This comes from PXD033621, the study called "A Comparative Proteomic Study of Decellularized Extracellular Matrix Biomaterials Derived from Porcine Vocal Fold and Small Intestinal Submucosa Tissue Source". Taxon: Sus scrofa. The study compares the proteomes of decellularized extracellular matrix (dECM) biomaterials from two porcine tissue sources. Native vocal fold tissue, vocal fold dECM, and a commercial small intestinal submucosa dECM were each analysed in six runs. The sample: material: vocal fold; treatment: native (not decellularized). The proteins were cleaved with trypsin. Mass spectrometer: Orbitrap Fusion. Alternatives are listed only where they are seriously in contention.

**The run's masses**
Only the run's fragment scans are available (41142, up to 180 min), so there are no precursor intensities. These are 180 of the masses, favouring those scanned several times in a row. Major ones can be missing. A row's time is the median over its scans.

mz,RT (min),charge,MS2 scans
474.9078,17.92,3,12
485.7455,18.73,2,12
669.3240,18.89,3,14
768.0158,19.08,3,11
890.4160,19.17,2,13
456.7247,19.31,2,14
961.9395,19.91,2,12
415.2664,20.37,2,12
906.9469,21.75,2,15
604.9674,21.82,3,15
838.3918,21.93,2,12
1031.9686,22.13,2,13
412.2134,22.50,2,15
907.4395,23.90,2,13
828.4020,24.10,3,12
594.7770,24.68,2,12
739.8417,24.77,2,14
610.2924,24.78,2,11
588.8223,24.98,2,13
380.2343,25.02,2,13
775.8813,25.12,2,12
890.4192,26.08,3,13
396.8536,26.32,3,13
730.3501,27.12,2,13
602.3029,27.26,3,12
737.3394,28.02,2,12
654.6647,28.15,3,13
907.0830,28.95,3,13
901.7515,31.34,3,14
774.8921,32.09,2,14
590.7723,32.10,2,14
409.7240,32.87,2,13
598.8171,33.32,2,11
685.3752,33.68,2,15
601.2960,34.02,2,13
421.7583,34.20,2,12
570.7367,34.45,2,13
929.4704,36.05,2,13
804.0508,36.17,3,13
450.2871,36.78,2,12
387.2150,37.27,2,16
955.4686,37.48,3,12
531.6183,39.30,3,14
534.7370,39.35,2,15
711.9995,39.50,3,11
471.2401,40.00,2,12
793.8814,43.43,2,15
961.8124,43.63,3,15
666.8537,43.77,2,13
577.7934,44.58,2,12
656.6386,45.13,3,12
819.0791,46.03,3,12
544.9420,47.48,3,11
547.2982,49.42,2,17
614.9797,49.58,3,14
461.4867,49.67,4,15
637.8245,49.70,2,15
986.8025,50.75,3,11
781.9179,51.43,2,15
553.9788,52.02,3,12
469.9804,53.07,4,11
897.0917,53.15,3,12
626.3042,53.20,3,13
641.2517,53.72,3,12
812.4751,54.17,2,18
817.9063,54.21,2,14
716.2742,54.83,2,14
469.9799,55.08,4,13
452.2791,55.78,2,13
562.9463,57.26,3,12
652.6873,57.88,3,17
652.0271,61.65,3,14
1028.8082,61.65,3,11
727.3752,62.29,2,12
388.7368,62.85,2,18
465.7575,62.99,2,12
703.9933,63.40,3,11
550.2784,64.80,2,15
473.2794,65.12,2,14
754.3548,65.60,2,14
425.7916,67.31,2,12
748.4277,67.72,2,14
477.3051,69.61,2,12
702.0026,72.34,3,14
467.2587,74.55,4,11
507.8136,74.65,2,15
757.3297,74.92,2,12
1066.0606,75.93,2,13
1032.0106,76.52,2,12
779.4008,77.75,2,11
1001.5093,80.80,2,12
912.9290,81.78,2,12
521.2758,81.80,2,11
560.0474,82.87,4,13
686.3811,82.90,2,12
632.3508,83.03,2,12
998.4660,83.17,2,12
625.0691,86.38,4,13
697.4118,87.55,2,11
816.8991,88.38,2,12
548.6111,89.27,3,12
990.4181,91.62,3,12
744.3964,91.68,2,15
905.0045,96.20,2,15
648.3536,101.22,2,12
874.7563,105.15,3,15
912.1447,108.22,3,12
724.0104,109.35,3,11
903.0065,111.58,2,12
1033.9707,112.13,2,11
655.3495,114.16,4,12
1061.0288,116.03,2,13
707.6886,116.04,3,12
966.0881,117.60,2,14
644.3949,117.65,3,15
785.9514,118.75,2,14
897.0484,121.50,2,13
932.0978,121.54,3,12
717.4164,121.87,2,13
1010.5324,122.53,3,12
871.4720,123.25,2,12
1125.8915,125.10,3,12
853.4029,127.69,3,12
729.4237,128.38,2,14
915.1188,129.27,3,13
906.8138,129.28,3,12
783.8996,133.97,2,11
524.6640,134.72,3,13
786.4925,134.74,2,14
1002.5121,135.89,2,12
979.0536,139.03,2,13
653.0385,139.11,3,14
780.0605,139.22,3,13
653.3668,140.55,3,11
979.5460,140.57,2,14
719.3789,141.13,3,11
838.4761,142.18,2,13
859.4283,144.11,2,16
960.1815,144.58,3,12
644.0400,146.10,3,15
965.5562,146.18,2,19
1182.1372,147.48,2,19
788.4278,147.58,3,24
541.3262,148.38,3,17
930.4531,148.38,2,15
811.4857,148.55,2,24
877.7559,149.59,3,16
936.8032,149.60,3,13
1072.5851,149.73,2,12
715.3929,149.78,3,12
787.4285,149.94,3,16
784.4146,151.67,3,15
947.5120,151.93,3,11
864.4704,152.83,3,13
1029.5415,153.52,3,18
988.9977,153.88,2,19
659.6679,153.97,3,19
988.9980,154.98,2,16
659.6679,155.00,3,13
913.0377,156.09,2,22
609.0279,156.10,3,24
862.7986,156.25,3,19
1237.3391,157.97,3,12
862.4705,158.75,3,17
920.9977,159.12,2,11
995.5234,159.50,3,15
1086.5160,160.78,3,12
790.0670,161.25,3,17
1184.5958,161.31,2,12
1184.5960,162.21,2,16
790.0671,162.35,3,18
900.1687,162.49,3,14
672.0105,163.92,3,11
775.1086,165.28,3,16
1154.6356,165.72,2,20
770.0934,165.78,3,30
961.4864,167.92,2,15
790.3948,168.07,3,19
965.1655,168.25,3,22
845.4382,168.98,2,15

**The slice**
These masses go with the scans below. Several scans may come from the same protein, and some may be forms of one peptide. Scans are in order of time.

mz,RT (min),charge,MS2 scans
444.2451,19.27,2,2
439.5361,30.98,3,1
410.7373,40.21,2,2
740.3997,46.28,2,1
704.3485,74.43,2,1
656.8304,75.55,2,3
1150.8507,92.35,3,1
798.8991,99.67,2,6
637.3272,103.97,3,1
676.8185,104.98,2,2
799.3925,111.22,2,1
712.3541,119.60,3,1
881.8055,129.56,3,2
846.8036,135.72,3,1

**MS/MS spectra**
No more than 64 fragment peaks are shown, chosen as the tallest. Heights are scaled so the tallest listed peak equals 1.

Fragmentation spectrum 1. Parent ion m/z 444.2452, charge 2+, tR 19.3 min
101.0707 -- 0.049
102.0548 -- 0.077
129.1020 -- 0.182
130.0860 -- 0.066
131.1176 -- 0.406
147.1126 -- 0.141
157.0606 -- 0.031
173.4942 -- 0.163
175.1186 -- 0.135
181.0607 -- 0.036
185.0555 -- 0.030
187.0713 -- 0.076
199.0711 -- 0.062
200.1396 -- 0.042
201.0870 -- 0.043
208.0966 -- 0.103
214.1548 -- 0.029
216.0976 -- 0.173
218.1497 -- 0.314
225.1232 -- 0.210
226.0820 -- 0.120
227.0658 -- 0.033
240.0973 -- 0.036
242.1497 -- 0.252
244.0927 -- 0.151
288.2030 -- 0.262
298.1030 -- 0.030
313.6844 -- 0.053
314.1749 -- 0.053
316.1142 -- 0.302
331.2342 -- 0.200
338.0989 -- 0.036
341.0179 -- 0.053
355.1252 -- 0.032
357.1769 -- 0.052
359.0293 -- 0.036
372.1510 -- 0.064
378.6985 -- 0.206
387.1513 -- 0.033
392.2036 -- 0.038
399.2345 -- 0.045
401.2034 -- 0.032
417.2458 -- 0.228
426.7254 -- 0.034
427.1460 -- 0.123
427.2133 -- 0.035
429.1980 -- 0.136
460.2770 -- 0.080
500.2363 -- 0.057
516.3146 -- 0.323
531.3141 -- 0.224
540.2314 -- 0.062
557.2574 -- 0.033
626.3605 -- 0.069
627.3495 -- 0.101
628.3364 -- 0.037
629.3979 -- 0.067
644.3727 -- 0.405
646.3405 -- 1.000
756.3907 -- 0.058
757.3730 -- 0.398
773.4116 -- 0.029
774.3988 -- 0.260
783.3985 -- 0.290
Sequence: LQDAEIAK [very high]
From: Protein S100-A6 (S100A6, Q2EN75)
Ion assignments: Imm-Q at 101.0707 | Imm-E at 102.0548 | y(1)-H2O at 129.1020 | y(1)-NH3 at 130.0860 | y(1) at 147.1126 | internal DA at 187.0713 | y(2)-H2O at 200.1396 | internal AE at 201.0870 | a(2) at 214.1548 | internal QD-CO at 216.0976 | y(2) at 218.1497 | b(2)-NH3 at 225.1232 | b(2) at 242.1497 | internal QD at 244.0927 | internal DAE-H2O at 298.1030 | internal DAE at 316.1142 | y(3) at 331.2342 | b(3) at 357.1769 | y(7)-H2O++ at 378.6985 | internal DAEI at 429.1980 | y(4) at 460.2770 | y(5) at 531.3141 | b(5)-NH3 at 540.2314 | b(5) at 557.2574 | y(6)-H2O at 628.3364 | y(6) at 646.3405 | y(7)-H2O at 756.3907 | y(7)-NH3 at 757.3730 | y(7) at 774.3988

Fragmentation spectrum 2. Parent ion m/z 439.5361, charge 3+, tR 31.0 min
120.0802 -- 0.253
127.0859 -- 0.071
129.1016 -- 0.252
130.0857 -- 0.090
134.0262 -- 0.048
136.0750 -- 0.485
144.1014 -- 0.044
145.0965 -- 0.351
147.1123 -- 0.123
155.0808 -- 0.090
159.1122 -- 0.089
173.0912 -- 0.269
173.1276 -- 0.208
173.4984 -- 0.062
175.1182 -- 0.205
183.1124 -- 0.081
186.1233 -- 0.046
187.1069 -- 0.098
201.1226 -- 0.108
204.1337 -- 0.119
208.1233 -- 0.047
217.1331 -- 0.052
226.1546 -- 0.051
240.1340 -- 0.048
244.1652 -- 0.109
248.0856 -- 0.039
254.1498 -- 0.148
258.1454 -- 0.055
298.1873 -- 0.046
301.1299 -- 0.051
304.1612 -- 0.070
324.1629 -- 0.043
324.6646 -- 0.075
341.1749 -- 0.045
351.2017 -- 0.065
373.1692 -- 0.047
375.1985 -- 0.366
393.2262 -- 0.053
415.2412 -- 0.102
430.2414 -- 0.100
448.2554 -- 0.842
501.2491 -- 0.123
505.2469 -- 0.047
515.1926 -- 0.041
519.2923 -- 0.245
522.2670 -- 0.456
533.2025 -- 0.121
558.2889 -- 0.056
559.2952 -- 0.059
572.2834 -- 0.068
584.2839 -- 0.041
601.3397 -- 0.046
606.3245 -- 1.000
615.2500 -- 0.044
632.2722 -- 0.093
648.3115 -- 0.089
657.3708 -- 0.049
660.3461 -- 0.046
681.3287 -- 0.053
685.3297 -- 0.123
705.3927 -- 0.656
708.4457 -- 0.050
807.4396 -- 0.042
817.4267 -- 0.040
Sequence: C(cm)NKEVYFAER [very high]
From: Cysteine-rich protein 1 (A0A480F641)
Ion assignments: Imm-F at 120.0802 | a(1) at 134.0262 | Imm-Y at 136.0750 | y(1) at 175.1182 | y(2) at 304.1612 | y(3) at 375.1985 | b(4)-H2O at 515.1926 | y(4) at 522.2670 | b(4) at 533.2025 | b(5)-NH3 at 615.2500 | b(5) at 632.2722 | y(5) at 685.3297

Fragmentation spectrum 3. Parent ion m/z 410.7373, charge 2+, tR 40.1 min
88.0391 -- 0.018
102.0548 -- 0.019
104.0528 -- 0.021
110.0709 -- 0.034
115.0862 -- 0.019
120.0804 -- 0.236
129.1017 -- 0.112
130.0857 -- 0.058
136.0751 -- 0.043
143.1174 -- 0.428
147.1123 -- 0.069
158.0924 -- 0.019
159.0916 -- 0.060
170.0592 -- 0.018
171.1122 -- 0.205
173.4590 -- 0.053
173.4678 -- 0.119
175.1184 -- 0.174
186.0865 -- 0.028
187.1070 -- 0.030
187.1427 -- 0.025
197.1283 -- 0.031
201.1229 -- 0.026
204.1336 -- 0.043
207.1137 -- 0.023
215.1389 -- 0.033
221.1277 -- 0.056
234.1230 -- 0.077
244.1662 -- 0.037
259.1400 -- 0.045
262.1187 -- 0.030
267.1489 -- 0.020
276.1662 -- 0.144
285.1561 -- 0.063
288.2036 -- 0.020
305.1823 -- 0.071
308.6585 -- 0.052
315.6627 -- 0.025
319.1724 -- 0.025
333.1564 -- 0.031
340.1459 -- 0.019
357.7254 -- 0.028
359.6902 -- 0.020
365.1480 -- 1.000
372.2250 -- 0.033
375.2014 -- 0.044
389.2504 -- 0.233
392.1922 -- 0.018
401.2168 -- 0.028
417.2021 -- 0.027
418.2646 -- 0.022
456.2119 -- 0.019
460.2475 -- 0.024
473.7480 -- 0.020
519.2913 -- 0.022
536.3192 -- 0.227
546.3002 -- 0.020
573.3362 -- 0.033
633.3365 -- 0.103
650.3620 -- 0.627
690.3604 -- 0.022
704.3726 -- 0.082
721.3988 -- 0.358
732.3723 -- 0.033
Sequence: VANFLTR [very high]
From: glucuronosyltransferase (UGT1A6, A0A8D2A0Q9)
Ion assignments: Imm-F at 120.0804 | a(2) at 143.1174 | y(1)-NH3 at 158.0924 | b(2) at 171.1122 | y(1) at 175.1184 | internal AN at 186.0865 | internal LT-CO at 187.1427 | internal LT-H2O at 197.1283 | internal LT at 215.1389 | internal NF-CO at 234.1230 | y(2)-NH3 at 259.1400 | internal NF at 262.1187 | y(2) at 276.1662 | b(3) at 285.1561 | internal ANF at 333.1564 | y(3)-NH3 at 372.2250 | internal NFL at 375.2014 | y(3) at 389.2504 | y(4)-NH3 at 519.2913 | y(4) at 536.3192 | y(5)-NH3 at 633.3365 | y(5) at 650.3620 | y(6)-NH3 at 704.3726 | y(6) at 721.3988

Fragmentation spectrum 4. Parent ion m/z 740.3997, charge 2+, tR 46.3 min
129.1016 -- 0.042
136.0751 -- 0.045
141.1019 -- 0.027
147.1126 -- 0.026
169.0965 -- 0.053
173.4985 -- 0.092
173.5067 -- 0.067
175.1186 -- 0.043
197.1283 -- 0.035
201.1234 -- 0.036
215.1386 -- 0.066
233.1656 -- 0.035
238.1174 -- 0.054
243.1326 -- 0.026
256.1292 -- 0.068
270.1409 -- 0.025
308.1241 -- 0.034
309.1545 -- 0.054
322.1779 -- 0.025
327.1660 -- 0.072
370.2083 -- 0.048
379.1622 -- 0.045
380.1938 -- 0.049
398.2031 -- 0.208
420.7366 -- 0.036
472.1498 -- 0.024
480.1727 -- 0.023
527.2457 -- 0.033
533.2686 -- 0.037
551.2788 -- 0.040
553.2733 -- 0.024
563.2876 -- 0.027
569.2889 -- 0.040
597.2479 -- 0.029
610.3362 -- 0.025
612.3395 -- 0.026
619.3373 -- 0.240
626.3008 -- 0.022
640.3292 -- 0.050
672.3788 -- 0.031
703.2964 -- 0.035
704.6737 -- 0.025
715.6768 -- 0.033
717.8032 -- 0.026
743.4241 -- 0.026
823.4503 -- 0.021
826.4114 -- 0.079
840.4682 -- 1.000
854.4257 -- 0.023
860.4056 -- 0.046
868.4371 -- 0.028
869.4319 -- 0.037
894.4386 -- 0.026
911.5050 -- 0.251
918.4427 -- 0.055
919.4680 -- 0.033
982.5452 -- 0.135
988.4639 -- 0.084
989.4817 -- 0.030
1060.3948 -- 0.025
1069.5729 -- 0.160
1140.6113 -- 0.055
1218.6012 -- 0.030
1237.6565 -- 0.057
Sequence: ELPASAAPAGAANLAR [very high]
From: 6-phosphogluconolactonase (PGLS, A0A4X1UGK7)
Ion assignments: internal PA-CO at 141.1019 | internal PA at 169.0965 | y(1) at 175.1186 | a(2) at 215.1386 | internal PAS-H2O at 238.1174 | b(2) at 243.1326 | internal PAS at 256.1292 | b(3)-H2O at 322.1779 | internal PASA at 327.1660 | internal AANL at 370.2083 | internal PASAA at 398.2031 | y(9)++ at 420.7366 | b(6)-H2O at 551.2788 | b(6) at 569.2889 | y(14)-H2O++ at 610.3362 | y(14)++ at 619.3373 | b(7) at 640.3292 | y(7) at 672.3788 | y(9)-NH3 at 823.4503 | y(9) at 840.4682 | y(10) at 911.5050 | y(11) at 982.5452 | y(12) at 1069.5729 | y(13) at 1140.6113 | y(14) at 1237.6565

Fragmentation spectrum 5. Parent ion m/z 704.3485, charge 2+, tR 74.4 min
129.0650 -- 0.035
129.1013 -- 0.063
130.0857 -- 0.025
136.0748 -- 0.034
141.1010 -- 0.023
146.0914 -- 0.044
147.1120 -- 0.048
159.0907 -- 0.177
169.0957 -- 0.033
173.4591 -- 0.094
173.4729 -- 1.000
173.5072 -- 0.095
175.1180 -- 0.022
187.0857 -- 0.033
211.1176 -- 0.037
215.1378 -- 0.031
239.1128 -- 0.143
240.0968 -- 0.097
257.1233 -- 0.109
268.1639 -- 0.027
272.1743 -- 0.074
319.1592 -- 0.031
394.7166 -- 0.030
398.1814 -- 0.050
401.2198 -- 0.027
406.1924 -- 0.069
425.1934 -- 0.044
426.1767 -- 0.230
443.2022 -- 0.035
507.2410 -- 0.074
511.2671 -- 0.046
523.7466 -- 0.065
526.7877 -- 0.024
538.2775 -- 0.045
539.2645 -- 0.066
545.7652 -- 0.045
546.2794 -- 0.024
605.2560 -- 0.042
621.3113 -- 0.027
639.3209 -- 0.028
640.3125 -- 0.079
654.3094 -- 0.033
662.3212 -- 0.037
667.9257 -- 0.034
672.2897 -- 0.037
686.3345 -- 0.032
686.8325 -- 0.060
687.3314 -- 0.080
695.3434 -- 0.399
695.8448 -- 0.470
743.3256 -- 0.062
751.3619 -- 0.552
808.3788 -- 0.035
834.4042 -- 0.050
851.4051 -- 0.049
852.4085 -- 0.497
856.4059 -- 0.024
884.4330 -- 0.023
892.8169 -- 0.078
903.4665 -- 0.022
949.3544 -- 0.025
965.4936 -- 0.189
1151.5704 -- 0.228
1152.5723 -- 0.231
Sequence: QQWITPFTSGDK [very high]
From: Short-chain specific acyl-CoA dehydrogenase, mitochondrial (ACADS, P79273)
Ion assignments: y(1)-H2O at 129.1013 | y(1)-NH3 at 130.0857 | y(1) at 147.1120 | Imm-W at 159.0907 | internal IT at 215.1378 | b(2)-H2O at 239.1128 | b(2)-NH3 at 240.0968 | b(2) at 257.1233 | y(3) at 319.1592 | internal WIT at 401.2198 | y(4) at 406.1924 | b(3)-H2O at 425.1934 | b(3)-NH3 at 426.1767 | b(3) at 443.2022 | y(5) at 507.2410 | b(4)-H2O at 538.2775 | b(4)-NH3 at 539.2645 | internal PFTSGD at 605.2560 | b(5)-H2O at 639.3209 | y(11)++ at 640.3125 | y(6) at 654.3094 | p-H2O++ at 695.3434 | p-H2O++ isotope at 695.8448 | y(7) at 751.3619 | y(8)-H2O at 834.4042 | y(8) at 852.4085 | b(7)-NH3 at 884.4330 | y(9) at 965.4936 | y(10) at 1151.5704 | y(10) isotope at 1152.5723

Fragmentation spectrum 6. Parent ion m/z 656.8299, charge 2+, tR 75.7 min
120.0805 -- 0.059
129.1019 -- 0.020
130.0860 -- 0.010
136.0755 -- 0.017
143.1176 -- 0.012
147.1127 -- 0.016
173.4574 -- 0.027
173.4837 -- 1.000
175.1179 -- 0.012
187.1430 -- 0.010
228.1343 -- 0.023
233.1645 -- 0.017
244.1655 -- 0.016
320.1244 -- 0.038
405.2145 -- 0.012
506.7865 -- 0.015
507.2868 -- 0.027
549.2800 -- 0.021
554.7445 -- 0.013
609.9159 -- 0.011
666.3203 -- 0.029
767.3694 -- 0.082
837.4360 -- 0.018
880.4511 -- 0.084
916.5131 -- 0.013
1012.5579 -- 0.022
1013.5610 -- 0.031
Sequence: GDFIITYDVNR [very high]
From: Inter-alpha-trypsin inhibitor heavy chain H3 (ITIH3, A0A8D1VC03)
Ion assignments: Imm-F at 120.0805 | Imm-Y at 136.0755 | y(1) at 175.1179 | b(3) at 320.1244 | y(5) at 666.3203 | y(6) at 767.3694 | y(7) at 880.4511

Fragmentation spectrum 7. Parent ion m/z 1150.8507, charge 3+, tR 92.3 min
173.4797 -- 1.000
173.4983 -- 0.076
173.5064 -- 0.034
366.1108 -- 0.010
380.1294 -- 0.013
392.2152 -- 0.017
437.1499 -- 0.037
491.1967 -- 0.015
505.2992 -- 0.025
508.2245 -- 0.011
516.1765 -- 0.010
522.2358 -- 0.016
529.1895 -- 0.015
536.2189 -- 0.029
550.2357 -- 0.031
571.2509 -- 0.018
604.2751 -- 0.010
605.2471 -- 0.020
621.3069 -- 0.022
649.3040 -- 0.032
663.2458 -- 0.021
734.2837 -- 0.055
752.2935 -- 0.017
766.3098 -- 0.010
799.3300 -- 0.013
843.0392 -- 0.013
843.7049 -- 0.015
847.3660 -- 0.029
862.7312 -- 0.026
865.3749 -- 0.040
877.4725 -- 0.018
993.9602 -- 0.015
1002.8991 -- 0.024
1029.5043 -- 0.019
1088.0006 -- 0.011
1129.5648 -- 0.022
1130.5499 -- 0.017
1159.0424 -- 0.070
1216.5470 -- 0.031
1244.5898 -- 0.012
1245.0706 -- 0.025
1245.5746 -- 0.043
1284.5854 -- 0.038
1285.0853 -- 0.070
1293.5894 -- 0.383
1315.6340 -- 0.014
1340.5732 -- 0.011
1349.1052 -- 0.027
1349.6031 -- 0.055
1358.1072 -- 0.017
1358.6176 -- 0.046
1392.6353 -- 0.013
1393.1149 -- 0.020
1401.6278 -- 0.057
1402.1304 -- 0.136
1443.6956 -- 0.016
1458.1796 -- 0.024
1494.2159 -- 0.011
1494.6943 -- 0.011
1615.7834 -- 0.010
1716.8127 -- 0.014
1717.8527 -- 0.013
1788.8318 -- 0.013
Sequence: VGC(cm)FALSEPGN(deam)GSDAGAAATTAQADHDSWVLSGTK [very high]
From: Short-chain specific acyl-CoA dehydrogenase, mitochondrial (ACADS, P79273)
Ion assignments: internal GC(cm)F at 366.1108 | internal C(cm)FA at 380.1294 | y(4) at 392.2152 | internal GC(cm)FA at 437.1499 | y(5) at 505.2992 | a(5) at 508.2245 | internal PGN(deam)GSD at 529.1895 | b(5) at 536.2189 | a(6) at 621.3069 | b(6) at 649.3040 | b(8)-H2O at 847.3660 | b(8) at 865.3749 | y(8) at 877.4725 | y(20)++ at 993.9602 | y(21)++ at 1029.5043 | y(10) at 1129.5648 | y(23)++ at 1130.5499 | y(24)++ at 1159.0424 | y(25)++ at 1216.5470 | y(11) at 1244.5898 | y(26)++ at 1245.0706 | y(26)++ isotope at 1245.5746 | y(27)-H2O++ at 1284.5854 | y(27)-NH3++ at 1285.0853 | y(27)++ at 1293.5894 | y(12) at 1315.6340 | y(28)-H2O++ at 1349.1052 | y(28)-NH3++ at 1349.6031 | y(28)++ at 1358.1072 | y(28)++ isotope at 1358.6176 | y(29)-H2O++ at 1392.6353 | y(29)-NH3++ at 1393.1149 | y(29)++ at 1401.6278 | y(29)++ isotope at 1402.1304 | y(13) at 1443.6956 | y(30)++ at 1458.1796 | y(15) at 1615.7834 | y(16) at 1716.8127

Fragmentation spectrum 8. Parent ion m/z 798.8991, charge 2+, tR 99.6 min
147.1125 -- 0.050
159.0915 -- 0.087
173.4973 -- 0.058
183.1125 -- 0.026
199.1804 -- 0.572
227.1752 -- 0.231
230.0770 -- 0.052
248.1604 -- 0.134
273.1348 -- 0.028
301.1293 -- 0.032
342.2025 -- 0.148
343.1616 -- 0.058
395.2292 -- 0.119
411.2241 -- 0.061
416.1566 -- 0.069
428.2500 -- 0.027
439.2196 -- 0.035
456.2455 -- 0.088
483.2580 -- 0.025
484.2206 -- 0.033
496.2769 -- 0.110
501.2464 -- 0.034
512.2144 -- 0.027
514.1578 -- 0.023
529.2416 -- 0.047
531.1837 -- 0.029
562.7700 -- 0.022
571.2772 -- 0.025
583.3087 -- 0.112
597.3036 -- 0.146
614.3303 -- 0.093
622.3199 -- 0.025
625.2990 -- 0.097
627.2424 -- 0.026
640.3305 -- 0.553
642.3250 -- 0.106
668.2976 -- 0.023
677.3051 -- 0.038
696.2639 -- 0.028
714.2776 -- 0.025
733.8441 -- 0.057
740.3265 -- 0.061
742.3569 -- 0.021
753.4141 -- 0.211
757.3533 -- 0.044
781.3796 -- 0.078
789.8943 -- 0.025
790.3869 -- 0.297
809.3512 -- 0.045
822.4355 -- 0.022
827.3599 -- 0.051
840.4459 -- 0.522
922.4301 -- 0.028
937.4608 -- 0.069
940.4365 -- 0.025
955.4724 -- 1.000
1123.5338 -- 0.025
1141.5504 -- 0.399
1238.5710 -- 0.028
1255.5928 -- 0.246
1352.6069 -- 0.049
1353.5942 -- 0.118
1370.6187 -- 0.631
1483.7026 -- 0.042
Sequence: LLDNWDSLGSTFTK [very high]
From: Apolipoprotein A-I (APOA1, P18648)
Ion assignments: y(1) at 147.1125 | Imm-W at 159.0915 | a(2) at 199.1804 | b(2) at 227.1752 | internal DN at 230.0770 | y(2) at 248.1604 | internal NW-CO at 273.1348 | internal NW at 301.1293 | b(3) at 342.2025 | internal LDN at 343.1616 | y(3) at 395.2292 | internal DNW at 416.1566 | a(4) at 428.2500 | b(4)-NH3 at 439.2196 | b(4) at 456.2455 | y(4) at 496.2769 | internal LDNW at 529.2416 | internal DNWD at 531.1837 | y(10)-NH3++ at 562.7700 | y(10)++ at 571.2772 | y(5) at 583.3087 | a(5) at 614.3303 | y(6)-H2O at 622.3199 | b(5)-NH3 at 625.2990 | y(6) at 640.3305 | b(5) at 642.3250 | y(12)-NH3++ at 677.3051 | y(13)-NH3++ at 733.8441 | b(6)-NH3 at 740.3265 | y(13)++ at 742.3569 | y(7) at 753.4141 | b(6) at 757.3533 | p-H2O++ at 789.8943 | p-NH3++ at 790.3869 | y(8)-H2O at 822.4355 | b(7)-NH3 at 827.3599 | y(8) at 840.4459 | y(9)-H2O at 937.4608 | b(8)-NH3 at 940.4365 | y(9) at 955.4724 | y(10)-H2O at 1123.5338 | y(10) at 1141.5504 | y(11)-NH3 at 1238.5710 | y(11) at 1255.5928 | y(12)-H2O at 1352.6069 | y(12)-NH3 at 1353.5942 | y(12) at 1370.6187 | y(13) at 1483.7026

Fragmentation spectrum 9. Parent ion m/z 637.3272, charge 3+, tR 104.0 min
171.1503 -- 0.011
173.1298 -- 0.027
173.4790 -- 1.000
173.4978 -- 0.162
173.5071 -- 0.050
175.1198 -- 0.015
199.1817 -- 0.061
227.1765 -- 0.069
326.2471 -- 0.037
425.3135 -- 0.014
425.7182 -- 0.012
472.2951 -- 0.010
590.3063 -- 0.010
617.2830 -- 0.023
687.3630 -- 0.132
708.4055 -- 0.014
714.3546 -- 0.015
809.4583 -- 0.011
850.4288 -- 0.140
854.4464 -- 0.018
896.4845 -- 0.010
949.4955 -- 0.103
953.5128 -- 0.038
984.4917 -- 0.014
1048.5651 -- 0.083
Sequence: LLDNWDSLGSTFTK(cm)VR [very low]
From: Apolipoprotein A-I (APOA1, P18648), if the peptide is right
Ion assignments: y(1) at 175.1198 | a(2) at 199.1817 | b(2) at 227.1765 | y(5) at 708.4055 | y(6) at 809.4583 | y(7) at 896.4845 | y(8) at 953.5128 | y(9)-H2O at 1048.5651

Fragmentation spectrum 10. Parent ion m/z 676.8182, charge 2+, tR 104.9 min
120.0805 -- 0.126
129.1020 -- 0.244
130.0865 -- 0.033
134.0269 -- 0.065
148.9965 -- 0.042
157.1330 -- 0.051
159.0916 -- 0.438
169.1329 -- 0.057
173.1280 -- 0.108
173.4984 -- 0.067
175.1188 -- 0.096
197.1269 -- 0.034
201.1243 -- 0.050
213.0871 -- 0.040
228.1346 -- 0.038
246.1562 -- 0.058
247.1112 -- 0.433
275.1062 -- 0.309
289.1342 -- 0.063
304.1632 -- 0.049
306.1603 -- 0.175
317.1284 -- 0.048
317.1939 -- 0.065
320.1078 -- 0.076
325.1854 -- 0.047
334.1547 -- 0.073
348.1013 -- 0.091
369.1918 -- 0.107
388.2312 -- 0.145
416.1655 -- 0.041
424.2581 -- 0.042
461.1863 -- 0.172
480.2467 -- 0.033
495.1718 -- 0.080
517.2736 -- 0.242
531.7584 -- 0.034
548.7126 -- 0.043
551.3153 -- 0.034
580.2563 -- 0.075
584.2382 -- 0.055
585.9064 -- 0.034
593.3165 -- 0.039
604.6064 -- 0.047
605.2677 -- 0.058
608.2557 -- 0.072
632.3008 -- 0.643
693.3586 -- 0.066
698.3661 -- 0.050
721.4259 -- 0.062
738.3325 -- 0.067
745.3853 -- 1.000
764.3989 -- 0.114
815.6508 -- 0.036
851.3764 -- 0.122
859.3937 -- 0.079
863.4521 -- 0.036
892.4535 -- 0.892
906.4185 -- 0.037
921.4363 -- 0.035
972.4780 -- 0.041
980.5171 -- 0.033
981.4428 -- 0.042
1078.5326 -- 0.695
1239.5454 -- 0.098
Sequence: LC(cm)WFLDEAAAR [very high]
From: 6-phosphogluconolactonase (PGLS, A0A4X1UGK7)
Ion assignments: Imm-F at 120.0805 | Imm-W at 159.0916 | y(1) at 175.1188 | y(2) at 246.1562 | a(2) at 247.1112 | b(2) at 275.1062 | internal WF-CO at 306.1603 | y(3) at 317.1939 | internal C(cm)W-CO at 320.1078 | internal WF at 334.1547 | internal C(cm)W at 348.1013 | y(4) at 388.2312 | b(3) at 461.1863 | internal C(cm)WF at 495.1718 | y(5) at 517.2736 | a(4) at 580.2563 | b(4) at 608.2557 | y(6) at 632.3008 | y(7) at 745.3853 | y(8) at 892.4535 | y(9) at 1078.5326 | y(10) at 1239.5454

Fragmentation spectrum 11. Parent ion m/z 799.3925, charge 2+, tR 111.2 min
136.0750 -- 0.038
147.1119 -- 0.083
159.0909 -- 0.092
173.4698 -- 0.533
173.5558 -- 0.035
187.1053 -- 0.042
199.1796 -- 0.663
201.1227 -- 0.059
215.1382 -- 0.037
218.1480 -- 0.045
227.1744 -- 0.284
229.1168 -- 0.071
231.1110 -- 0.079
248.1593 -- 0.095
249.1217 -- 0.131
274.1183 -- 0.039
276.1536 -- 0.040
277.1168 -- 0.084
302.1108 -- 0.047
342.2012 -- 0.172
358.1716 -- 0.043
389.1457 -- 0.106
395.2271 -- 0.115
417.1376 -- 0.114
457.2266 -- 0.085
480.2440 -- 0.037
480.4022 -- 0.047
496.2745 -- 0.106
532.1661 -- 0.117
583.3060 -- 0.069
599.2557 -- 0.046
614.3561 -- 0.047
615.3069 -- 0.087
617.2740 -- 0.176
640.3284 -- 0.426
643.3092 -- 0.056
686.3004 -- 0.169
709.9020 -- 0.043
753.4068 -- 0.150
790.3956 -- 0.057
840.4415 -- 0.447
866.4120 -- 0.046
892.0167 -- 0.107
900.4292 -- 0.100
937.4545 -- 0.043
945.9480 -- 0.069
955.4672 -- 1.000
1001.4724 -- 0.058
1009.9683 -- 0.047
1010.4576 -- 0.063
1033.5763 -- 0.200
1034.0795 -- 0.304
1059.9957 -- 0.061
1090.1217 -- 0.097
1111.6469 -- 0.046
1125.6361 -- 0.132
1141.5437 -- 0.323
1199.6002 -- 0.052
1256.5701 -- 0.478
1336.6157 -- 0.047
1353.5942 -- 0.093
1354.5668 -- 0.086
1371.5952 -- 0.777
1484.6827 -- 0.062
Against scan 8, this peptide measures about 0.99 Da heavier. Shared peaks include scan 8's y(3), y(4), y(5), y(6), y(7), y(8), y(9) and y(10). Moved by the same mass: scan 8's b(4) to 457.2266, b(5) to 643.3092, y(11) to 1256.5701, y(12) to 1371.5952, y(13) to 1484.6827.
Sequence: LLDN(deam)WDSLGSTFTK [very high]
From: Apolipoprotein A-I (APOA1, P18648)
Ion assignments: y(1) at 147.1119 | Imm-W at 159.0909 | a(2) at 199.1796 | internal SL at 201.1227 | b(2) at 227.1744 | internal LD at 229.1168 | internal TF-H2O at 231.1110 | y(2) at 248.1593 | internal TF at 249.1217 | internal N(deam)W-CO at 274.1183 | internal N(deam)W at 302.1108 | b(3) at 342.2012 | internal WDS at 389.1457 | y(3) at 395.2271 | internal DN(deam)W at 417.1376 | b(4) at 457.2266 | y(4) at 496.2745 | internal DN(deam)WD at 532.1661 | y(5) at 583.3060 | a(5) at 615.3069 | y(6) at 640.3284 | b(5) at 643.3092 | y(12)++ at 686.3004 | y(7) at 753.4068 | y(8) at 840.4415 | y(9)-H2O at 937.4545 | y(9) at 955.4672 | y(10) at 1141.5437 | y(11) at 1256.5701 | y(12)-H2O at 1353.5942 | y(12)-NH3 at 1354.5668 | y(12) at 1371.5952 | y(13) at 1484.6827

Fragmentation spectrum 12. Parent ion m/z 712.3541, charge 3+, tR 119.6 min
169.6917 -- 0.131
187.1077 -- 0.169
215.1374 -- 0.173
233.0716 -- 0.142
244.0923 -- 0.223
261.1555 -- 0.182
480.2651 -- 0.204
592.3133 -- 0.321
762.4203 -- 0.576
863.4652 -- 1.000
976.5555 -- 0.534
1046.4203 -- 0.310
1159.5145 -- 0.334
Sequence: DQGMTNINDGLLTGISMLNK [high]
From: Inter-alpha-trypsin inhibitor heavy chain H3 (ITIH3, A0A8D1VC03)
Ion assignments: internal LT at 215.1374 | b(2) at 244.0923 | y(2) at 261.1555 | y(9)-NH3++ at 480.2651 | y(5) at 592.3133 | y(7) at 762.4203 | y(8) at 863.4652 | y(9) at 976.5555 | b(10) at 1046.4203 | b(11) at 1159.5145

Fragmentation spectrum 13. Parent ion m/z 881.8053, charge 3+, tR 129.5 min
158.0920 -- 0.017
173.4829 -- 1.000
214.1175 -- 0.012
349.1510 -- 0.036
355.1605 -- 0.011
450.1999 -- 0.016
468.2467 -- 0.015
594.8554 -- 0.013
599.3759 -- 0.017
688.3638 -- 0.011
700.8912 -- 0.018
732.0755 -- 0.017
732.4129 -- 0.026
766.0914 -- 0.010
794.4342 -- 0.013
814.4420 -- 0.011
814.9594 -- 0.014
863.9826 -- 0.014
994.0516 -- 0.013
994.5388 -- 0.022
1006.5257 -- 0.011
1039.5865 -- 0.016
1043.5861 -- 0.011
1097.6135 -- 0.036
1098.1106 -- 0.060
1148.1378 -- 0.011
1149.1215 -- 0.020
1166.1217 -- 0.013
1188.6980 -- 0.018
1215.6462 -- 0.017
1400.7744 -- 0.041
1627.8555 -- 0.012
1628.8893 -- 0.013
Sequence: NAYTPQEIVGGIPDPEHLLPELLK [high]
From: N-acetylgalactosamine-6-sulfatase (GALNS, Q8WNQ7)
Ion assignments: a(2) at 158.0920 | b(3) at 349.1510 | b(4) at 450.1999 | y(10)++ at 594.8554 | y(5) at 599.3759 | y(12)++ at 700.8912 | y(15)++ at 814.4420 | y(16)++ at 863.9826 | y(20)++ at 1097.6135 | y(20)++ isotope at 1098.1106 | y(21)++ at 1148.1378 | y(10) at 1188.6980 | y(12) at 1400.7744

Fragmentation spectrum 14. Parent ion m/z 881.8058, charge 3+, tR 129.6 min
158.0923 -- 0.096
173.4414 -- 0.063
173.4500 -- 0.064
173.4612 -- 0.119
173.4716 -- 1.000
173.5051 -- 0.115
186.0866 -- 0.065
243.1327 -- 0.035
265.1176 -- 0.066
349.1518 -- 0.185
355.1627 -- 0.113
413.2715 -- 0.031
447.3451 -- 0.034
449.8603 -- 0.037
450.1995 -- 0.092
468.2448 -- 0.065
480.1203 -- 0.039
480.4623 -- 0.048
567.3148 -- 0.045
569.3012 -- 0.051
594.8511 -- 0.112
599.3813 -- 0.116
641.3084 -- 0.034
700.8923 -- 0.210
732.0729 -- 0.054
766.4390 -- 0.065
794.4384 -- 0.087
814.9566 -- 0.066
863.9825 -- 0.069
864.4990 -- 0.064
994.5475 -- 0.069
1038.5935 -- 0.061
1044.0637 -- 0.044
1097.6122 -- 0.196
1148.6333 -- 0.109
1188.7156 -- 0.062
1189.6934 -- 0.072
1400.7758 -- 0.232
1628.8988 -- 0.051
Same precursor as scan 13 and at about the same time. The peaks in common include scan 13's b(4), y(5), y(10), y(10)++, y(12), y(12)++, y(16)++ and y(20)++.
Sequence: NAYTPQEIVGGIPDPEHLLPELLK [high]
From: N-acetylgalactosamine-6-sulfatase (GALNS, Q8WNQ7)
Ion assignments: a(2) at 158.0923 | b(2) at 186.0866 | b(3) at 349.1518 | internal PQE at 355.1627 | y(7)++ at 413.2715 | b(4) at 450.1995 | internal PQEI at 468.2448 | internal PQEIV at 567.3148 | y(10)++ at 594.8511 | y(5) at 599.3813 | y(12)++ at 700.8923 | y(16)++ at 863.9825 | y(20)++ at 1097.6122 | y(10) at 1188.7156 | y(12) at 1400.7758

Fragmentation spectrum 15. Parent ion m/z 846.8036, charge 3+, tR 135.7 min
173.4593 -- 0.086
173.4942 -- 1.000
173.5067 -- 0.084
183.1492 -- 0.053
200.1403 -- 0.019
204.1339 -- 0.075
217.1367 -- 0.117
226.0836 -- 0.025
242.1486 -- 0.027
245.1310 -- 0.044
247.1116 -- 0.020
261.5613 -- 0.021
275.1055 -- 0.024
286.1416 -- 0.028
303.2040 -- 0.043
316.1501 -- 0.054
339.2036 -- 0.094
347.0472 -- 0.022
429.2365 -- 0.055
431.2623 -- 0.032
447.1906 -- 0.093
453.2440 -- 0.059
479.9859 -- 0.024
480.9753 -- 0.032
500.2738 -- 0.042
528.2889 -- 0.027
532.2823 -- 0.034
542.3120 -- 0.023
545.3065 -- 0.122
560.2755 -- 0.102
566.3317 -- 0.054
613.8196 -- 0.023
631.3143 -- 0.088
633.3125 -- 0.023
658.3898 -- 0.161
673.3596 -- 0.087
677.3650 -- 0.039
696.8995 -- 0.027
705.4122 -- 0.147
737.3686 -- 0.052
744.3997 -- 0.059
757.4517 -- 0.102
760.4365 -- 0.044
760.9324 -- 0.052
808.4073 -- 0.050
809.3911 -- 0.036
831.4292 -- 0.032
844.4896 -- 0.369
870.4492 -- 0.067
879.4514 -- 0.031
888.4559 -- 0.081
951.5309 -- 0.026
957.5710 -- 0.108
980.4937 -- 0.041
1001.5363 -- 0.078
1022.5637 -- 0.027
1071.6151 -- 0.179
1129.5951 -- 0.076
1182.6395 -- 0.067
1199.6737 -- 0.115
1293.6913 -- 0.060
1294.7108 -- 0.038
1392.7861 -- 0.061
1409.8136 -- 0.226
Sequence: MISDLLASGIQPLQNLSVLNQVGK [very high]
From: maleylacetoacetate isomerase (GSTZ1, A0A8D1MYG3)
Ion assignments: y(2) at 204.1339 | a(2) at 217.1367 | internal IQ at 242.1486 | b(2) at 245.1310 | y(3) at 303.2040 | internal ISD at 316.1501 | internal IQP at 339.2036 | internal ISDL at 429.2365 | y(4) at 431.2623 | b(4) at 447.1906 | internal PLQN at 453.2440 | a(5) at 532.2823 | y(5) at 545.3065 | b(5) at 560.2755 | internal PLQNL at 566.3317 | y(6) at 658.3898 | b(6) at 673.3596 | y(13)-NH3++ at 696.8995 | y(13)++ at 705.4122 | b(7) at 744.3997 | y(7) at 757.4517 | y(14)-H2O++ at 760.4365 | y(14)-NH3++ at 760.9324 | b(8) at 831.4292 | y(8) at 844.4896 | b(9)-H2O at 870.4492 | b(9) at 888.4559 | y(9) at 957.5710 | b(10) at 1001.5363 | y(10) at 1071.6151 | b(11) at 1129.5951 | y(11)-NH3 at 1182.6395 | y(11) at 1199.6737 | y(13)-NH3 at 1392.7861 | y(13) at 1409.8136

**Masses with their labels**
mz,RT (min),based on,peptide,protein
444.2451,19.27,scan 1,LQDAEIAK,S100A6
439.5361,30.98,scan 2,C(cm)NKEVYFAER,Cysteine-rich protein 1 (A0A480F641)
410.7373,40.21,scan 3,VANFLTR,UGT1A6
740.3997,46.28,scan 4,ELPASAAPAGAANLAR,PGLS
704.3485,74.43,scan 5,QQWITPFTSGDK,ACADS
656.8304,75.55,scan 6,GDFIITYDVNR,ITIH3
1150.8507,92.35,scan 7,VGC(cm)FALSEPGN(deam)GSDAGAAATTAQADHDSWVLSGTK,ACADS
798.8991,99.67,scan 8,LLDNWDSLGSTFTK,APOA1
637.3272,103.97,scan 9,LLDNWDSLGSTFTK(cm)VR (only a guess),"APOA1, if the peptide is right"
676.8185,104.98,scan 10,LC(cm)WFLDEAAAR,PGLS
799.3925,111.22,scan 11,LLDN(deam)WDSLGSTFTK,APOA1
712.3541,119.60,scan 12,DQGMTNINDGLLTGISMLNK,ITIH3
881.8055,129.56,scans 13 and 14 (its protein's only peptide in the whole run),NAYTPQEIVGGIPDPEHLLPELLK,GALNS (rests on one peptide)
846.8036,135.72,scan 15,MISDLLASGIQPLQNLSVLNQVGK,GSTZ1

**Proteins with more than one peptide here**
- Scans 4 and 10: 2 peptides of 6-phosphogluconolactonase (PGLS, A0A4X1UGK7). These scans cover residues 57-72 and 236-246 of its 258 residues.
- Scans 5 and 7: 2 peptides of Short-chain specific acyl-CoA dehydrogenase, mitochondrial (ACADS, P79273). These scans cover residues 137-183 of its 413 residues.
- Scans 6 and 12: 2 peptides of Inter-alpha-trypsin inhibitor heavy chain H3 (ITIH3, A0A8D1VC03). These scans cover residues 246-256 and 356-375 of its 908 residues.